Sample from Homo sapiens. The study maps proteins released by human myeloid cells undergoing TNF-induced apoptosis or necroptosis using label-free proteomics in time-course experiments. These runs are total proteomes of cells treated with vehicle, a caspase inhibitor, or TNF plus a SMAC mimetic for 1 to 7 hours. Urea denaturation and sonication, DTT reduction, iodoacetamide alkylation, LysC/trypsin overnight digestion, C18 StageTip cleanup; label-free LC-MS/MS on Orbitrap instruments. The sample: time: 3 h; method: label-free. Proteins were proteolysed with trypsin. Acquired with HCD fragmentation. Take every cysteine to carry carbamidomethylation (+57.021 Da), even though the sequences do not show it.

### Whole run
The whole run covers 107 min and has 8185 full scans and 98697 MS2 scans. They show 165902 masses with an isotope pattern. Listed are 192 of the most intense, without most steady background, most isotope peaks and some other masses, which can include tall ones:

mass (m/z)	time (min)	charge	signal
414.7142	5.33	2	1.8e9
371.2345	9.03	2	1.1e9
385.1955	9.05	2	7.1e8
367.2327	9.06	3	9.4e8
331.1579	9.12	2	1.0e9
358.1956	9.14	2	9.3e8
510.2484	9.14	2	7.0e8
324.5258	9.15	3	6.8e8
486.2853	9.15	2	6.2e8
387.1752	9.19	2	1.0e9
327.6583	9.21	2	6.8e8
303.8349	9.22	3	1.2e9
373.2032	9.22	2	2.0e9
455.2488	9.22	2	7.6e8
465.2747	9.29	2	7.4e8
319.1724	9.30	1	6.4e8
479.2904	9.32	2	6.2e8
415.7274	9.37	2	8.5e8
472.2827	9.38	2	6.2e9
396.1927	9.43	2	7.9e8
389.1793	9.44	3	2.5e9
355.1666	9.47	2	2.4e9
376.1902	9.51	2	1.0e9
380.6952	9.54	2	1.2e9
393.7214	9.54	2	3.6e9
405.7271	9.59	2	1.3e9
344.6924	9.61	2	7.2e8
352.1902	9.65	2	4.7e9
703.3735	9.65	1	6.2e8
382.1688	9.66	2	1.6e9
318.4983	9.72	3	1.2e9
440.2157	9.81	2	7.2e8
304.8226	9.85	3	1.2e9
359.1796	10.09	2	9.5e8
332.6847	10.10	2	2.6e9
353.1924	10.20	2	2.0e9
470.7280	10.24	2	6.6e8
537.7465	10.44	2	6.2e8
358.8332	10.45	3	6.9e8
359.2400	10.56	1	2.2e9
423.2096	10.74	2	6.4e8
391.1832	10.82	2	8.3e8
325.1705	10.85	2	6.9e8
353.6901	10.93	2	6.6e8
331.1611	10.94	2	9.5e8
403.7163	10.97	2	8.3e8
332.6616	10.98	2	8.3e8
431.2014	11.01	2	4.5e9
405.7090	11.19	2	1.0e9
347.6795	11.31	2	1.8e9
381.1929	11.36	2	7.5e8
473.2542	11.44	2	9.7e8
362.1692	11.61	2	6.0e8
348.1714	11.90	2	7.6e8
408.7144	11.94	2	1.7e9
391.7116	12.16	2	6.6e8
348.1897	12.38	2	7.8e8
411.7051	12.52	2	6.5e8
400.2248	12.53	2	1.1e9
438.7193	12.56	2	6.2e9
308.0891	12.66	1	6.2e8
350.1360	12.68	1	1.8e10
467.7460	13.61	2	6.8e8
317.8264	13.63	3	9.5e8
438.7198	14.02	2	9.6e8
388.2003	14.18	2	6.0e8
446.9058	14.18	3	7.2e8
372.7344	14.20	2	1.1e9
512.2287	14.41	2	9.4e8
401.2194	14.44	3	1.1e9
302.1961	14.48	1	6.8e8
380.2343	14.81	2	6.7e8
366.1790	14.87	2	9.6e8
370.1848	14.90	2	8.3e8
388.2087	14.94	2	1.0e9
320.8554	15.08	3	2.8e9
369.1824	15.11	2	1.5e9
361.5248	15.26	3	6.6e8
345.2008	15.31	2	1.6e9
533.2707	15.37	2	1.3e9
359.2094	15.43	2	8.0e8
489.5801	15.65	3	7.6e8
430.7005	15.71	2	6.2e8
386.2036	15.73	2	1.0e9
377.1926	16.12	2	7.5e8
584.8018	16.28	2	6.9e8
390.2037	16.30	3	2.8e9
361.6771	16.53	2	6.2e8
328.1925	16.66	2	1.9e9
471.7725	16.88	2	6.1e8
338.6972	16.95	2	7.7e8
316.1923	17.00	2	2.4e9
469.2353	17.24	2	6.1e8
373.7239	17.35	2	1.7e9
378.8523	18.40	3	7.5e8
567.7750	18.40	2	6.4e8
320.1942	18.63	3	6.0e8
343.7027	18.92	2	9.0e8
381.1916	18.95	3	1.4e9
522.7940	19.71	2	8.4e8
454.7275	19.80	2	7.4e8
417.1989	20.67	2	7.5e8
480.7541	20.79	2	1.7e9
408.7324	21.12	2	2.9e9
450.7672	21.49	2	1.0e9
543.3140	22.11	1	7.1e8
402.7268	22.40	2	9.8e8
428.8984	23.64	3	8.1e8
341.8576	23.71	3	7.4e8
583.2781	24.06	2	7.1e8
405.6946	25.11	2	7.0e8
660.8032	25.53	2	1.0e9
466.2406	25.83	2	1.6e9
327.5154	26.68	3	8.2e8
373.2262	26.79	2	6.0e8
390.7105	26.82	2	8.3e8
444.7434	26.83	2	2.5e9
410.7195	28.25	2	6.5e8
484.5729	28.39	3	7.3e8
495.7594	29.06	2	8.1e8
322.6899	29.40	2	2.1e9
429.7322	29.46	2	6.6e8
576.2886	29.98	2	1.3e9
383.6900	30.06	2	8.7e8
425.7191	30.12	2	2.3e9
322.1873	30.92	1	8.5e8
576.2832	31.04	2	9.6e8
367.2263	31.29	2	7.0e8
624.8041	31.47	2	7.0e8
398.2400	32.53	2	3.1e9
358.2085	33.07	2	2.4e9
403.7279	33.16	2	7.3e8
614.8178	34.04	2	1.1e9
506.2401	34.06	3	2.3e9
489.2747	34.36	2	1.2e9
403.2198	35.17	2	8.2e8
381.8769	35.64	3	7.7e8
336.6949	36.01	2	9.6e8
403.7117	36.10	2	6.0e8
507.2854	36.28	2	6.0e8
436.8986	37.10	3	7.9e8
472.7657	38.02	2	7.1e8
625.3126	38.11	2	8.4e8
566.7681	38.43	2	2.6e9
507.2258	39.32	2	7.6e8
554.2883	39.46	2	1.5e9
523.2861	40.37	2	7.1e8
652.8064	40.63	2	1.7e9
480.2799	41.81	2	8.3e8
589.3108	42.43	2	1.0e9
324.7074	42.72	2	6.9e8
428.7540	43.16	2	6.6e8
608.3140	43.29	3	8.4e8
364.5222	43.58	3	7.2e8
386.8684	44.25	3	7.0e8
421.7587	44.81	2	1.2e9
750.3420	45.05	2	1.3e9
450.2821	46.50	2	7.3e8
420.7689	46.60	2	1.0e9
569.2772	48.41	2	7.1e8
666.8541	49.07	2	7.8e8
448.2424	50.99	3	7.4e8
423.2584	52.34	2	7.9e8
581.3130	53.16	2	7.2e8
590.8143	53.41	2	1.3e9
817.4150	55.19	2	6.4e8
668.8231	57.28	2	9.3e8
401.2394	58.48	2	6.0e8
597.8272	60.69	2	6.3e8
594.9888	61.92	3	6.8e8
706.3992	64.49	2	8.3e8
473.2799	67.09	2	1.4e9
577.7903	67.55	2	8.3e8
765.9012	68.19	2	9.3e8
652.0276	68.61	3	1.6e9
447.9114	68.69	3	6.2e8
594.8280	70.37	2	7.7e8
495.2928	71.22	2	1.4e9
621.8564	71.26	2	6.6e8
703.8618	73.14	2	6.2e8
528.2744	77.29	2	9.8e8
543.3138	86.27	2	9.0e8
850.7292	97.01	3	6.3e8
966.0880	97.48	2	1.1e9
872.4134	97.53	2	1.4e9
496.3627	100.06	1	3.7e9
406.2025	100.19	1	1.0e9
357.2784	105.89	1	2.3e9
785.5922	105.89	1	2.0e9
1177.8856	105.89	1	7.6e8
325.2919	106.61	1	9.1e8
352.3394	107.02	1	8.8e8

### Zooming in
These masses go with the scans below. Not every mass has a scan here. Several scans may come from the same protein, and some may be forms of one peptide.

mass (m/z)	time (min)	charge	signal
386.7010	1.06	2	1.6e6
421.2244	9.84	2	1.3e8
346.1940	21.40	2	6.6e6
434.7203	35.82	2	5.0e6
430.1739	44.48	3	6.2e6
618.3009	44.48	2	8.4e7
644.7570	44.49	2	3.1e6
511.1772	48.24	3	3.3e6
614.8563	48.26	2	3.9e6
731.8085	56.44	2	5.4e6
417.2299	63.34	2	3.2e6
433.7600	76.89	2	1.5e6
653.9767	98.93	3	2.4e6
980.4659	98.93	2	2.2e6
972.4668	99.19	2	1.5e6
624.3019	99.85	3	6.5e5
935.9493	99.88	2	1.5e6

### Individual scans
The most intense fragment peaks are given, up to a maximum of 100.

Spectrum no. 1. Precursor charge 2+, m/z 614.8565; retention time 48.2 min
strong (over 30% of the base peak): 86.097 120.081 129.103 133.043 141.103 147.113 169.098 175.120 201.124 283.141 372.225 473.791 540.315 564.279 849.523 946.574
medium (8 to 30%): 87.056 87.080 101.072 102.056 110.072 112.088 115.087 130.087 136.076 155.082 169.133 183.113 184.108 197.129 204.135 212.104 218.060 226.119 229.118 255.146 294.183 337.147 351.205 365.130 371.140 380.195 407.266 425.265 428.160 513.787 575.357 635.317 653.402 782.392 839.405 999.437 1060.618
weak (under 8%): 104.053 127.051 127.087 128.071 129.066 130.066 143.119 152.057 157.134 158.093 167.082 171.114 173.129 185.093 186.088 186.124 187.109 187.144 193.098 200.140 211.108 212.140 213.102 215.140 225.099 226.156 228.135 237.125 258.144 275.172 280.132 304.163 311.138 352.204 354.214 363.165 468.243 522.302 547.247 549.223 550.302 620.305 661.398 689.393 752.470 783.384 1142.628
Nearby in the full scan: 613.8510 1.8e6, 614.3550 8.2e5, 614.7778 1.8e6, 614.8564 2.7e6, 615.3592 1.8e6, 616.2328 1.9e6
Proposed sequence: PANPPVLPAPQK
Estimated confidence: 99%
Explained peaks: 86.097 immonium L/I, 87.056 immonium N, 101.072 immonium Q, 129.103 y1-H2O, 130.087 y1-NH3, 141.103 a2, 147.113 y1, 158.093 AN-CO internal, 169.098 b2, 169.133 PV-CO internal, 184.108 NP-CO internal, 186.088 AN internal, 197.129 PV internal, 212.104 NP internal, 226.119 PQ internal, 255.146 a3, 258.144 y2-NH3, 275.172 y2, 283.141 b3, 294.183 PPV internal, 354.214 y3-H2O, 363.165 b4-NH3, 372.225 y3, 380.195 b4, 407.266 PPVL internal, 425.265 y8++, 473.791 y9++, 522.302 y10-NH3++, 540.315 y5, 575.357 PPVLPA internal, 653.402 y6, 752.470 y7, 849.523 y8, 946.574 y9, 1060.618 y10

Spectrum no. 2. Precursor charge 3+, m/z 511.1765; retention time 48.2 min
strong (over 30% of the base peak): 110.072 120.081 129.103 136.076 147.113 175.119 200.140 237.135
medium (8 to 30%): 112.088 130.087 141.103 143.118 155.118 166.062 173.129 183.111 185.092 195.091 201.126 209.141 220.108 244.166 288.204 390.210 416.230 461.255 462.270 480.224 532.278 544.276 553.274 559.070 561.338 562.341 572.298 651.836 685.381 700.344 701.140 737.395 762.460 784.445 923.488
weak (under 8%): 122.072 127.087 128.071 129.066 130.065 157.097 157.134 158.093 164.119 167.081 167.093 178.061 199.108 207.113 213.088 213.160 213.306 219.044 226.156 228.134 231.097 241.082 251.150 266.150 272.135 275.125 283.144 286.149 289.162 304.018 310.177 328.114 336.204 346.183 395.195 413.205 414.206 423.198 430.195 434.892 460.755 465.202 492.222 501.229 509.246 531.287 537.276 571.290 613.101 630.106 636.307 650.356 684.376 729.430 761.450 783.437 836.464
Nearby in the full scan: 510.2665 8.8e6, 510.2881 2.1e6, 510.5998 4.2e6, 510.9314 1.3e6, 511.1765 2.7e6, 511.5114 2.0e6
Proposed sequence: EM[+15.9949]NDAAMFYTNR plus an iron(III) ion in place of three protons (+52.911 Da), site not determined
Estimated confidence: 85%
Close rivals: something unlisted (prob. 15%)
Explained peaks: 112.088 immonium R-NH3, 120.081 immonium F, 136.076 immonium Y, 158.093 y1-NH3, 175.119 y1, 213.088 b2-CH4SO, 272.135 y2-NH3, 289.162 y2, 390.210 y3, 553.274 y4, 559.070 b4, 630.106 b5, 700.344 y5, 701.140 b6

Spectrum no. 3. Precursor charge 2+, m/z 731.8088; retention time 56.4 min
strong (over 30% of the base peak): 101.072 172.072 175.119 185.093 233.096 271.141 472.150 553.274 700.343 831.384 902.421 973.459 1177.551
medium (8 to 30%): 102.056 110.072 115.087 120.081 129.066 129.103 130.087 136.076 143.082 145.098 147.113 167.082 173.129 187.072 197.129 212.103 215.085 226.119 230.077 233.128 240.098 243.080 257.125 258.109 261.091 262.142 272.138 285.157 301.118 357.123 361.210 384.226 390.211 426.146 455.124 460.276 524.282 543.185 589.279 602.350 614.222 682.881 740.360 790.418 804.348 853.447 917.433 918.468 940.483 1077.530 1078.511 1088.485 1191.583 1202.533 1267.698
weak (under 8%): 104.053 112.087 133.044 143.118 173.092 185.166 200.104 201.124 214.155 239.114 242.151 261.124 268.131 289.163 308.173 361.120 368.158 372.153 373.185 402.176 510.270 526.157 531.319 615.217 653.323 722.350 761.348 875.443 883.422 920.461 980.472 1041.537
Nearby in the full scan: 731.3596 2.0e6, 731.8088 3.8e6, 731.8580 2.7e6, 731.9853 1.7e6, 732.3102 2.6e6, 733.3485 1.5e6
Compared with scan 2, the neutral mass is about 68.90 Da lighter. The peaks in common include scan 2's y1, y2, y3, y4 and y5.
Proposed sequence: EMNDAAMFYTNR
Estimated confidence: 99%
Explained peaks: 102.056 a1, 104.053 immonium M, 112.087 immonium R-NH3, 115.087 AA-CO internal, 120.081 immonium F, 136.076 immonium Y, 143.082 AA internal, 175.119 y1, 187.072 DA internal, 230.077 ND internal, 233.096 a2, 243.080 b2-H2O, 258.109 DAA internal, 261.091 b2, 272.138 y2-NH3, 289.163 y2, 301.118 NDA internal, 357.123 b3-H2O, 361.120 MND internal, 372.153 NDAA internal, 373.185 y3-NH3, 390.211 y3, 472.150 b4-H2O, 543.185 b5-H2O, 553.274 y4, 614.222 b6-H2O, 700.343 y5, 831.384 y6, 902.421 y7, 973.459 y8, 1088.485 y9, 1202.533 y10

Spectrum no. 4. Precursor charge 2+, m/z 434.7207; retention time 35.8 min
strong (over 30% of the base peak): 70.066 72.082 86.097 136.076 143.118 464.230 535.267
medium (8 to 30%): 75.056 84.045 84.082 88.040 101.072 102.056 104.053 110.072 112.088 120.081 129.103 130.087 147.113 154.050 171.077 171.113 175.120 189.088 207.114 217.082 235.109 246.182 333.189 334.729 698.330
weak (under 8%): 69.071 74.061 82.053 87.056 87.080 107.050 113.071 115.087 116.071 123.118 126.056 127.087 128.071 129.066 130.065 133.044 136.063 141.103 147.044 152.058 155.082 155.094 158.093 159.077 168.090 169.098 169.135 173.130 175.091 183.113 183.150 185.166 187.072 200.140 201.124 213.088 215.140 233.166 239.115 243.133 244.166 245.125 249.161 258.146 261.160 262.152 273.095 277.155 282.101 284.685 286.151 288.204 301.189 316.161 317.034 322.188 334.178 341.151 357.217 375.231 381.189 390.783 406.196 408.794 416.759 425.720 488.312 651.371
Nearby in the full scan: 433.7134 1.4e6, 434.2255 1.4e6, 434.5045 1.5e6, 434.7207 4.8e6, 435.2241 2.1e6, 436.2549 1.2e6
Proposed sequence: GIYAMASR
Estimated confidence: 99%
Explained peaks: 86.097 immonium L/I, 104.053 immonium M, 112.088 immonium R-NH3, 136.076 immonium Y, 143.118 a2, 158.093 y1-NH3, 159.077 AS internal, 171.113 b2, 175.120 y1, 207.114 YA-CO internal, 235.109 YA internal, 245.125 y2-NH3, 249.161 IY-CO internal, 262.152 y2, 277.155 IY internal, 333.189 y3, 334.178 b3, 425.720 prec-H2O++, 464.230 y4, 535.267 y5, 698.330 y6

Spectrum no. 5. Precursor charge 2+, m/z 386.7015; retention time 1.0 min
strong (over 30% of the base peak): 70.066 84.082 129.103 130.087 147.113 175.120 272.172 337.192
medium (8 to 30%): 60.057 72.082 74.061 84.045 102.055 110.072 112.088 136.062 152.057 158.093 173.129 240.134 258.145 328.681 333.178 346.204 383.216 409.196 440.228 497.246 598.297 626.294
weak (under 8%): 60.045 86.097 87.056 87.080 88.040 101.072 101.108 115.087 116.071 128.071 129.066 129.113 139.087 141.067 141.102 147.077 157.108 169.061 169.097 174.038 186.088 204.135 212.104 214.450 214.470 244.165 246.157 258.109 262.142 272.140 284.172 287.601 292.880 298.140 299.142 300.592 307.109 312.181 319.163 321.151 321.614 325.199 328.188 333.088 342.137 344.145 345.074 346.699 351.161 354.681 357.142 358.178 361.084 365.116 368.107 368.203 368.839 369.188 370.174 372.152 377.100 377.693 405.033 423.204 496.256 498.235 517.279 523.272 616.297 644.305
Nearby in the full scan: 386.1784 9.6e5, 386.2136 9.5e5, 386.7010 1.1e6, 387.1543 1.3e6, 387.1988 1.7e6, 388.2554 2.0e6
Proposed sequence: RPADGEK
Estimated confidence: 90%
Explained peaks: 70.066 immonium P, 84.045 immonium E-H2O, 84.082 immonium K-NH3, 88.040 immonium D, 101.108 immonium K, 102.055 immonium E, 112.088 immonium R-NH3, 129.103 y1-H2O, 129.113 a1, 130.087 y1-NH3, 147.113 y1, 212.104 b4-NH3++, 258.145 y2-H2O, 325.199 b3, 333.178 y3, 377.693 prec-H2O++, 423.204 b4-NH3, 440.228 b4, 497.246 b5, 598.297 a6, 616.297 y6, 626.294 b6

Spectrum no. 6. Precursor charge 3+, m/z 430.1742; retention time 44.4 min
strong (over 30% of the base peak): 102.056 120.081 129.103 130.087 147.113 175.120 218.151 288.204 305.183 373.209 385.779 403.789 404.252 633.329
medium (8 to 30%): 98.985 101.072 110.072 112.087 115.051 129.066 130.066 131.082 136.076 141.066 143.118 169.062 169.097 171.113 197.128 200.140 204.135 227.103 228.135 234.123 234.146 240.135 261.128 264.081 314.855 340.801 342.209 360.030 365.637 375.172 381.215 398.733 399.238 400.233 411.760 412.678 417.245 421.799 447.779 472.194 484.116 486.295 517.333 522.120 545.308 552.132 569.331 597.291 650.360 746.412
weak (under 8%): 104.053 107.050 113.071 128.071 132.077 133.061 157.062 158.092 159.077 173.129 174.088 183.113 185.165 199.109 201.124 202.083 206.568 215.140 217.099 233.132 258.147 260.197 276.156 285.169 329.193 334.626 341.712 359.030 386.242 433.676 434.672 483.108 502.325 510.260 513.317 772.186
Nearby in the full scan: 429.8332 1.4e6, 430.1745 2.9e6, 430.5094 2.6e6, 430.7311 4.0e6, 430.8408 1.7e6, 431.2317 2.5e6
Proposed sequence: NSLDCEIVSAK and an iron(III) ion in place of three protons (+52.911 Da), position not fixed by the fragments
Estimated confidence: 90%
Explained peaks: 102.056 immonium E, 129.103 y1-H2O, 130.087 y1-NH3, 147.113 y1, 174.088 a2, 200.140 y2-H2O, 201.124 y2-NH3, 202.083 b2, 218.151 y2, 240.135 VSA-H2O internal, 258.147 VSA internal, 305.183 y3, 386.242 y4-H2O, 404.252 y4, 483.108 b4, 517.333 y5, 772.186 b6

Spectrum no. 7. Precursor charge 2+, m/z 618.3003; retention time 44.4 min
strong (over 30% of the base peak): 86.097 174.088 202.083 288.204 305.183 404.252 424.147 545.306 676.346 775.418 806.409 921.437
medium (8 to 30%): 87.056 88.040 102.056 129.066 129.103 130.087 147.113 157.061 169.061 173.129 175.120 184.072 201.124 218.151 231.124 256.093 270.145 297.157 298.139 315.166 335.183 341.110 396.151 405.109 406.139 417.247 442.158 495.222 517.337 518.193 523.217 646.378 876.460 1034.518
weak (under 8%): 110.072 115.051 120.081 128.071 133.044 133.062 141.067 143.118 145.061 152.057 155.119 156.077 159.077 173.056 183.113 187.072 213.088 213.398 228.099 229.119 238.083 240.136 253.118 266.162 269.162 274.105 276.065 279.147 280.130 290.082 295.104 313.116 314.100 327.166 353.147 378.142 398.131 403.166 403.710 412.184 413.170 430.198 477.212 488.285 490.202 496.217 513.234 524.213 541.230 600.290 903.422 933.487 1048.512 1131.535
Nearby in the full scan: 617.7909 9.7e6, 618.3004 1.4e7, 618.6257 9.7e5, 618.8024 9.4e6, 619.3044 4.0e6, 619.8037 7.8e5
Compared with scan 6, this peptide measures about 52.91 Da lighter. Recurring here: scan 6's b2, y1, y2, y3, y4 and y5. Moved by the same mass: that scan's b4 to 430.198.
Proposed sequence: NSLDCEIVSAK
Estimated confidence: 99%
Explained peaks: 86.097 immonium L/I, 87.056 a1, 88.040 immonium D, 102.056 immonium E, 129.103 y1-H2O, 130.087 y1-NH3, 133.044 immonium C(cam), 147.113 y1, 174.088 a2, 184.072 b2-H2O, 201.124 y2-NH3, 202.083 b2, 218.151 y2, 297.157 b3-H2O, 298.139 b3-NH3, 305.183 y3, 315.166 b3, 403.166 CEI internal, 403.710 y7++, 404.252 y4, 405.109 DCE internal, 412.184 b4-H2O, 413.170 b4-NH3, 430.198 b4, 517.337 y5, 518.193 LDCE internal, 646.378 y6, 806.409 y7, 903.422 y8-H2O, 921.437 y8, 1034.518 y9

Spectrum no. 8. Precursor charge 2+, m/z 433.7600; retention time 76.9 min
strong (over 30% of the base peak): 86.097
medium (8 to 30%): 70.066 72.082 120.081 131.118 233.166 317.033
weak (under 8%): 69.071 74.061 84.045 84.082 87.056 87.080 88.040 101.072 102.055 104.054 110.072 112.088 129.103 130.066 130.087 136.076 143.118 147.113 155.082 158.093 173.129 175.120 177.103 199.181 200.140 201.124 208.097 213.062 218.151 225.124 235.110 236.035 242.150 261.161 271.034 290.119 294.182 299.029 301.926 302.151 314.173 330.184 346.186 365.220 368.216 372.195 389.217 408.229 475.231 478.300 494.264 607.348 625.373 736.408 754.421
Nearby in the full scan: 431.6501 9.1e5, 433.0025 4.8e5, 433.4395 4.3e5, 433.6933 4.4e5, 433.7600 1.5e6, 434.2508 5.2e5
Proposed sequence: LQFLFAK
Estimated confidence: 99%
Explained peaks: 84.045 immonium Q-NH3, 84.082 immonium K-NH3, 86.097 immonium L/I, 101.072 immonium Q, 120.081 immonium F, 129.103 y1-H2O, 130.087 y1-NH3, 147.113 y1, 200.140 y2-H2O, 201.124 y2-NH3, 218.151 y2, 225.124 b2-NH3, 233.166 FL-CO internal, 242.150 b2, 261.161 FL internal, 365.220 y3, 372.195 b3-NH3, 389.217 b3, 408.229 FLF internal, 478.300 y4, 625.373 y5, 736.408 y6-NH3

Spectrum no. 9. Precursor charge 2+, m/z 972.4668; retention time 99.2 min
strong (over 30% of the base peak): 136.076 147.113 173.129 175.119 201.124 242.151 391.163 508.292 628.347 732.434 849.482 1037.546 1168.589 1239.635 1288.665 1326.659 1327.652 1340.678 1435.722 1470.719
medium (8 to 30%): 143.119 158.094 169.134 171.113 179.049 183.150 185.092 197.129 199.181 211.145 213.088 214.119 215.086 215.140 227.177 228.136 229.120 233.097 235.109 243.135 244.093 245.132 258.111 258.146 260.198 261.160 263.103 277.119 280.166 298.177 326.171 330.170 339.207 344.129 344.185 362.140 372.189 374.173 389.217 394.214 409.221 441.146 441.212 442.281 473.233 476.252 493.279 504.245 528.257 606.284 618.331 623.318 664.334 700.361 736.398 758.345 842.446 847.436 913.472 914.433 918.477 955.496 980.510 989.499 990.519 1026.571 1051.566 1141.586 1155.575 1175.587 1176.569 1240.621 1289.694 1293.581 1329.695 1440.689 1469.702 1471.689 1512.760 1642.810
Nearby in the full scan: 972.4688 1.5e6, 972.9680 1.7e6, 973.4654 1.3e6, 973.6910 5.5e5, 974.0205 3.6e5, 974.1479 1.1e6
Proposed sequence: MTELETAMGMIIDVFSR
Estimated confidence: 99%
Explained peaks: 158.094 y1-NH3, 175.119 y1, 215.086 b2-H2O, 233.097 b2, 326.171 TEL-H2O internal, 344.129 b3-H2O, 344.185 TEL internal, 362.140 b3, 409.221 y3, 508.292 y4, 606.284 y5-NH3, 623.318 y5, 736.398 y6, 758.345 b7-H2O, 849.482 y7, 1037.546 y9, 1168.589 y10, 1239.635 y11, 1340.678 y12, 1469.702 y13

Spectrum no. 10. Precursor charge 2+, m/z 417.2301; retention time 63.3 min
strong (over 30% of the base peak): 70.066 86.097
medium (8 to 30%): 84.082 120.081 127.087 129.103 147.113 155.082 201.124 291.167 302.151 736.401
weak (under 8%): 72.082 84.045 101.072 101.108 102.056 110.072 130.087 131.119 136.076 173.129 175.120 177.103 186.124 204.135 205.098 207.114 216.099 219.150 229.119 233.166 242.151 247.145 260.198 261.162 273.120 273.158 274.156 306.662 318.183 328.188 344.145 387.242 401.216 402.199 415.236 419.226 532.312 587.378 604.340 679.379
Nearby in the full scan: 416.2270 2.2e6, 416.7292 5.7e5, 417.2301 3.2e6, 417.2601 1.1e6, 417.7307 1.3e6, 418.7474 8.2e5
Proposed sequence: PGFLQSGK
Estimated confidence: 99%
Explained peaks: 70.066 immonium P, 84.045 immonium Q-NH3, 84.082 immonium K-NH3, 86.097 immonium L/I, 101.072 immonium Q, 101.108 immonium K, 120.081 immonium F, 127.087 a2, 129.103 y1-H2O, 130.087 y1-NH3, 147.113 y1, 155.082 b2, 177.103 GF-CO internal, 186.124 y2-H2O, 204.135 y2, 205.098 GF internal, 216.099 QS internal, 233.166 FL-CO internal, 242.151 LQ internal, 261.162 FL internal, 273.120 QSG internal, 273.158 y3-H2O, 274.156 a3, 291.167 y3, 302.151 b3, 318.183 GFL internal, 387.242 a4, 401.216 y4-H2O, 402.199 y4-NH3, 415.236 b4, 419.226 y4, 532.312 y5, 679.379 y6, 736.401 y7

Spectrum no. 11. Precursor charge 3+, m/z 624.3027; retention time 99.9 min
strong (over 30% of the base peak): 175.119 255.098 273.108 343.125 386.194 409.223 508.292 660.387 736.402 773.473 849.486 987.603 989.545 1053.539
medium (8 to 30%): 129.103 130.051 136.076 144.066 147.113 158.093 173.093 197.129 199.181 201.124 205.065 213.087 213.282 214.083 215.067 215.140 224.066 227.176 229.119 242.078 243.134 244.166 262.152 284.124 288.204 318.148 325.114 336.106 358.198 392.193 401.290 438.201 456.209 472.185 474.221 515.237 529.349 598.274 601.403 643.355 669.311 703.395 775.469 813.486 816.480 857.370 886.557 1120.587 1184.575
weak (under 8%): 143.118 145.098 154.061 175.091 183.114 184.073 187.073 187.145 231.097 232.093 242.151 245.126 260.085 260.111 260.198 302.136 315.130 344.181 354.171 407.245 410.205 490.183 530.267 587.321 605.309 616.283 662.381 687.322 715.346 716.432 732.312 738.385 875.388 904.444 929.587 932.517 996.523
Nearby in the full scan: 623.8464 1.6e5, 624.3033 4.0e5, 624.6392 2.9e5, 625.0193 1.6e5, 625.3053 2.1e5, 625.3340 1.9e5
Compared with scan 9, the neutral mass is about 73.03 Da lighter. Recurring here: that scan's y1, y3, y4, y6 and y7.
Proposed sequence: [+42.0106]-TELETAMGM[+15.9949]IIDVFSR
Estimated confidence: 99%
Explained peaks: 144.066 b1, 158.093 y1-NH3, 175.119 y1, 245.126 y2-NH3, 255.098 b2-H2O, 262.152 y2, 273.108 b2, 284.124 ETA-H2O internal, 302.136 ETA internal, 318.148 GM[+15.9949]I internal, 336.106 MGM[+15.9949] internal, 344.181 LET internal, 358.198 a3, 386.194 b3, 392.193 y3-NH3, 409.223 y3, 508.292 y4, 515.237 b4, 598.274 b5-H2O, 605.309 y5-H2O, 616.283 b5, 669.311 b6-H2O, 687.322 b6, 736.402 y6, 849.486 y7, 857.370 b8-H2O, 875.388 b8, 932.517 y8-CH4SO, 989.545 y9-CH4SO, 996.523 y8, 1053.539 y9, 1120.587 y10-CH4SO, 1184.575 y10

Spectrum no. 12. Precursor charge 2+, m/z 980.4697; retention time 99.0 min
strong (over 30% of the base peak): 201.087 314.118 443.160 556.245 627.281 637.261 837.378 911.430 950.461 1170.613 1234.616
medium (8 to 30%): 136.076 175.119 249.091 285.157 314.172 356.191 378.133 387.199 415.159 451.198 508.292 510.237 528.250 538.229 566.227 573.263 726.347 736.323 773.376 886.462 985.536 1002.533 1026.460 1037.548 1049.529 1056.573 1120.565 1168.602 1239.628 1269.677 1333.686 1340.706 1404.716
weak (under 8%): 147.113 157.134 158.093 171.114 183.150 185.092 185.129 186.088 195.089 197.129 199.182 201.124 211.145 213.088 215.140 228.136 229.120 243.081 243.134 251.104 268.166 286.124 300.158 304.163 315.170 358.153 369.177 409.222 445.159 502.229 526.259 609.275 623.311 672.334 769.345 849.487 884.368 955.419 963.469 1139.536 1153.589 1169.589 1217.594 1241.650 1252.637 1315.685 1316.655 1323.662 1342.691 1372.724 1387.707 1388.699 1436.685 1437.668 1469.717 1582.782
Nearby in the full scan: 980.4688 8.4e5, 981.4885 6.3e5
Against scan 9, this peptide measures about 16.01 Da heavier. The peaks in common include scan 9's y3, y4, y5, y7, y9, y10, y11 and y13.
Proposed sequence: M[+15.9949]TELETAMGMIIDVFSR
Estimated confidence: 90%
Explained peaks: 158.093 y1-NH3, 175.119 y1, 185.092 b2-CH4SO, 249.091 b2, 378.133 b3, 409.222 y3, 508.292 y4, 623.311 y5, 726.347 y13-H2O++, 849.487 y7, 1037.548 y9, 1168.602 y10, 1239.628 y11, 1323.662 y12-NH3, 1469.717 y13, 1582.782 y14

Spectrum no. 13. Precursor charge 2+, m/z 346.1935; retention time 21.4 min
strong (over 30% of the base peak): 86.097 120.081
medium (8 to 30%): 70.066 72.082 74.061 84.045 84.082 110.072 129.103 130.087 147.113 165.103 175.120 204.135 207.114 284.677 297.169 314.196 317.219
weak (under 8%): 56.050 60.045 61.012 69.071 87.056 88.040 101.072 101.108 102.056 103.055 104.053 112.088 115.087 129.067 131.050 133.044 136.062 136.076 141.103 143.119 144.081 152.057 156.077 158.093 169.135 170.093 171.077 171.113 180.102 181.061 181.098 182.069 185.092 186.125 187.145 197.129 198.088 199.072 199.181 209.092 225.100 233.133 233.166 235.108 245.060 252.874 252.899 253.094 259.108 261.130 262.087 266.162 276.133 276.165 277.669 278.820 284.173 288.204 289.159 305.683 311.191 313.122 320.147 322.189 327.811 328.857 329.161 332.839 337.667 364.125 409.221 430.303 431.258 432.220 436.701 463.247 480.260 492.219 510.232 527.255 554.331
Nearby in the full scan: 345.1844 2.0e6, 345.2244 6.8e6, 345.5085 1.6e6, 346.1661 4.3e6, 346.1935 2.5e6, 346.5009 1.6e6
Proposed sequence: M[+15.9949]LGGLGK
Estimated confidence: 90%
Explained peaks: 84.082 immonium K-NH3, 86.097 immonium L/I, 101.108 immonium K, 104.053 immonium M, 129.103 y1-H2O, 130.087 y1-NH3, 147.113 y1, 186.125 y2-H2O, 197.129 b2-CH4SO, 204.135 y2, 233.133 a2, 261.130 b2, 314.196 prec-CH4SO++, 317.219 y3, 431.258 y5

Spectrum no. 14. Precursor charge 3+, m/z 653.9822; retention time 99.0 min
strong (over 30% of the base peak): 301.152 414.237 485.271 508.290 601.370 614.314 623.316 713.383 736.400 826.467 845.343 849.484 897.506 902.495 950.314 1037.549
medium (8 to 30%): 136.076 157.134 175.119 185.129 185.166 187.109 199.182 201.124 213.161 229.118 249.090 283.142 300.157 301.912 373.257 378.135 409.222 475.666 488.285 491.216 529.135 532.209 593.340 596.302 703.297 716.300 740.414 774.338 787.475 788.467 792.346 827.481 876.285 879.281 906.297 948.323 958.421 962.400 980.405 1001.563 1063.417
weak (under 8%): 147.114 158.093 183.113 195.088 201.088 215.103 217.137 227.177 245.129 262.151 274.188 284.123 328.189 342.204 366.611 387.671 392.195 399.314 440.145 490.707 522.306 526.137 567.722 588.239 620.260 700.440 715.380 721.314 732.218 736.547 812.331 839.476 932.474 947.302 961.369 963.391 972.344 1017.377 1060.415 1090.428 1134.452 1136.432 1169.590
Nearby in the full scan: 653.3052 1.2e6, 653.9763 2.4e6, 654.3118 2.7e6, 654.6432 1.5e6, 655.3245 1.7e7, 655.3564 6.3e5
Same neutral mass as scan 12, in a different charge state and at about the same time. The peaks in common include scan 12's b2, b3, y1, y3, y4, y5, y7 and y9.
Proposed sequence: M[+15.9949]TELETAMGMIIDVFSR
Estimated confidence: 99%
Explained peaks: 158.093 y1-NH3, 175.119 y1, 245.129 y2-NH3, 249.090 b2, 262.151 y2, 328.189 IDV internal, 342.204 IID internal, 378.135 b3, 392.195 y3-NH3, 409.222 y3, 491.216 b4, 508.290 y4, 620.260 b5, 623.316 y5, 703.297 b6-H2O, 721.314 b6, 736.400 y6, 774.338 b7-H2O, 792.346 b7, 849.484 y7, 962.400 b9-H2O, 980.405 b9, 1037.549 y9
Apparently also in the isolation window: GHYTEGAELVDSVLDVVR (3+), giving 195.088 b2, 274.188 y2, 373.257 y3, 488.285 y4, 588.239 b5, 601.370 y5, 700.440 y6, 716.300 b7, 845.343 b8, 902.495 y8, 1001.563 y9

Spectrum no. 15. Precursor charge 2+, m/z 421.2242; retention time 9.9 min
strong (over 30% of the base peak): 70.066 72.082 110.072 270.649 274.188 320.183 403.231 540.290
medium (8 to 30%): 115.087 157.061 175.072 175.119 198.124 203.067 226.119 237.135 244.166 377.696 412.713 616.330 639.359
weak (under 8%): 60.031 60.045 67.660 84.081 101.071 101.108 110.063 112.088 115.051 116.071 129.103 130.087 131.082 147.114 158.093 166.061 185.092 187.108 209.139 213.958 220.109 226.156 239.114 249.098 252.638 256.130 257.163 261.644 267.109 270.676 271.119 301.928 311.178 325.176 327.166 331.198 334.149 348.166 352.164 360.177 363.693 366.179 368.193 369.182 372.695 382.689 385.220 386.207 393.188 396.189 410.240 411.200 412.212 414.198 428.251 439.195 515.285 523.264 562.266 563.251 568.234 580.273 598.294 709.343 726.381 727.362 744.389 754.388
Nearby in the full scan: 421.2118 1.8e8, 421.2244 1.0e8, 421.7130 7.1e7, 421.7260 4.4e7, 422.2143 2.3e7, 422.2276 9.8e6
Proposed sequence: PQTSPSPK
Estimated confidence: 99%
Explained peaks: 60.045 immonium S, 70.066 immonium P, 84.081 immonium K-NH3, 101.071 immonium Q, 101.108 immonium K, 129.103 y1-H2O, 130.087 y1-NH3, 147.114 y1, 198.124 a2, 226.119 b2, 226.156 y2-H2O, 244.166 y2, 327.166 b3, 331.198 y3, 363.693 y7-H2O++, 372.695 y7++, 386.207 a4, 396.189 b4-H2O, 410.240 y4-H2O, 412.713 prec-NH3++, 414.198 b4, 428.251 y4, 515.285 y5, 580.273 b6-H2O, 616.330 y6, 726.381 y7-H2O, 727.362 y7-NH3, 744.389 y7

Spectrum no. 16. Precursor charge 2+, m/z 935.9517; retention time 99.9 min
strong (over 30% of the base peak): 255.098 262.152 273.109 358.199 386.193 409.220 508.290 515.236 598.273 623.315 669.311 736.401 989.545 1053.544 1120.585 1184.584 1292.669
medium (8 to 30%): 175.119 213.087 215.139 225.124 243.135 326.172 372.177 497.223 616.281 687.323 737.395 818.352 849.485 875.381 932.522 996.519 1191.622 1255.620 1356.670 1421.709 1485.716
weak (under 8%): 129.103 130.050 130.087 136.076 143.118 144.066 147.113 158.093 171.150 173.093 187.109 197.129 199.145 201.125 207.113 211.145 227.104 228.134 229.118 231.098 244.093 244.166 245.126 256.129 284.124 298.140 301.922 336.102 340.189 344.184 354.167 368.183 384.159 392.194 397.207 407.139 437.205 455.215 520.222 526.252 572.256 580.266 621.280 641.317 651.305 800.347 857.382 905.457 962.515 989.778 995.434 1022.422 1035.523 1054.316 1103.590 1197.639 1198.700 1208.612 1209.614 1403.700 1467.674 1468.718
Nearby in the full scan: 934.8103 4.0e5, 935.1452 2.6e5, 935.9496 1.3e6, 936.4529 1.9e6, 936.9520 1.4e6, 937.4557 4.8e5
The same neutral mass as scan 11, at another charge and at about the same time. Shared peaks include that scan's y2, y3, y4, y6, y7, y8, y9 and y10.
Proposed sequence: [+42.0106]-TELETAMGM[+15.9949]IIDVFSR
Estimated confidence: 99%
Explained peaks: 144.066 b1, 158.093 y1-NH3, 173.093 TA internal, 175.119 y1, 201.125 ID-CO internal, 213.087 ET-H2O internal, 215.139 EL-CO internal, 225.124 EL-H2O internal, 229.118 ID internal, 231.098 ET internal, 243.135 EL internal, 245.126 y2-NH3, 255.098 b2-H2O, 262.152 y2, 273.109 b2, 326.172 LET-H2O internal, 344.184 LET internal, 354.167 ELE-H2O internal, 358.199 a3, 368.183 b3-H2O, 372.177 ELE internal, 386.193 b3, 392.194 y3-NH3, 407.139 AMGM[+15.9949] internal, 409.220 y3, 497.223 b4-H2O, 508.290 y4, 515.236 b4, 598.273 b5-H2O, 616.281 b5, 623.315 y5, 669.311 b6-H2O, 687.323 b6, 736.401 y6, 800.347 b7-H2O, 849.485 y7, 875.381 b8, 932.522 y8-CH4SO, 989.545 y9-CH4SO, 996.519 y8, 1022.422 b9, 1035.523 y9-H2O, 1053.544 y9, 1120.585 y10-CH4SO, 1184.584 y10, 1191.622 y11-CH4SO, 1255.620 y11, 1292.669 y12-CH4SO, 1356.670 y12, 1421.709 y13-CH4SO, 1485.716 y13

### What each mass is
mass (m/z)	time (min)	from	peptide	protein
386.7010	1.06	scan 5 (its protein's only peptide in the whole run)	RPADGEK	TRAPPC8 (rests on one peptide)
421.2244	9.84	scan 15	PQTSPSPK	CAP1
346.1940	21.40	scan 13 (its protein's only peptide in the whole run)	M[+15.9949]LGGLGK	FAM25A (rests on one peptide)
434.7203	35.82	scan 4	GIYAMASR	KIF2C
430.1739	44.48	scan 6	NSLDCEIVSAK and an iron(III) ion in place of three protons (+52.911 Da), position not fixed by the fragments	CAP1
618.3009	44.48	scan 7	NSLDCEIVSAK	CAP1
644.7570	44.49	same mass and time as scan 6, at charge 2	NSLDCEIVSAK + an iron(III) ion in place of three protons (+52.911 Da) (site open)	CAP1
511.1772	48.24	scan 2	EM[+15.9949]NDAAMFYTNR plus an iron(III) ion in place of three protons (+52.911 Da), site not determined	CAP1
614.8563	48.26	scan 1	PANPPVLPAPQK	MAN1B1
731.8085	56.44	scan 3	EMNDAAMFYTNR	CAP1
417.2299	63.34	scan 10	PGFLQSGK	S100P
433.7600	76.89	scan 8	LQFLFAK	POGZ
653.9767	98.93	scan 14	M[+15.9949]TELETAMGMIIDVFSR	S100P
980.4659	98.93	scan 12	M[+15.9949]TELETAMGMIIDVFSR	S100P
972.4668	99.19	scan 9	MTELETAMGMIIDVFSR	S100P
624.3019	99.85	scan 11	[+42.0106]-TELETAMGM[+15.9949]IIDVFSR	S100P
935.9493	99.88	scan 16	[+42.0106]-TELETAMGM[+15.9949]IIDVFSR	S100P

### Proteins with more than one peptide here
- Scans 2, 3, 6, 7 and 15: 3 peptides of Adenylyl cyclase-associated protein 1 (CAP1, Q01518). These scans cover residues 156-167, 305-312 and 423-433 of its 475 residues.
- Scans 9, 10, 11, 12, 14 and 16: 3 peptides of Protein S100-P (S100P, P25815). These scans cover residues 1-17 and 42-49 of its 95 residues.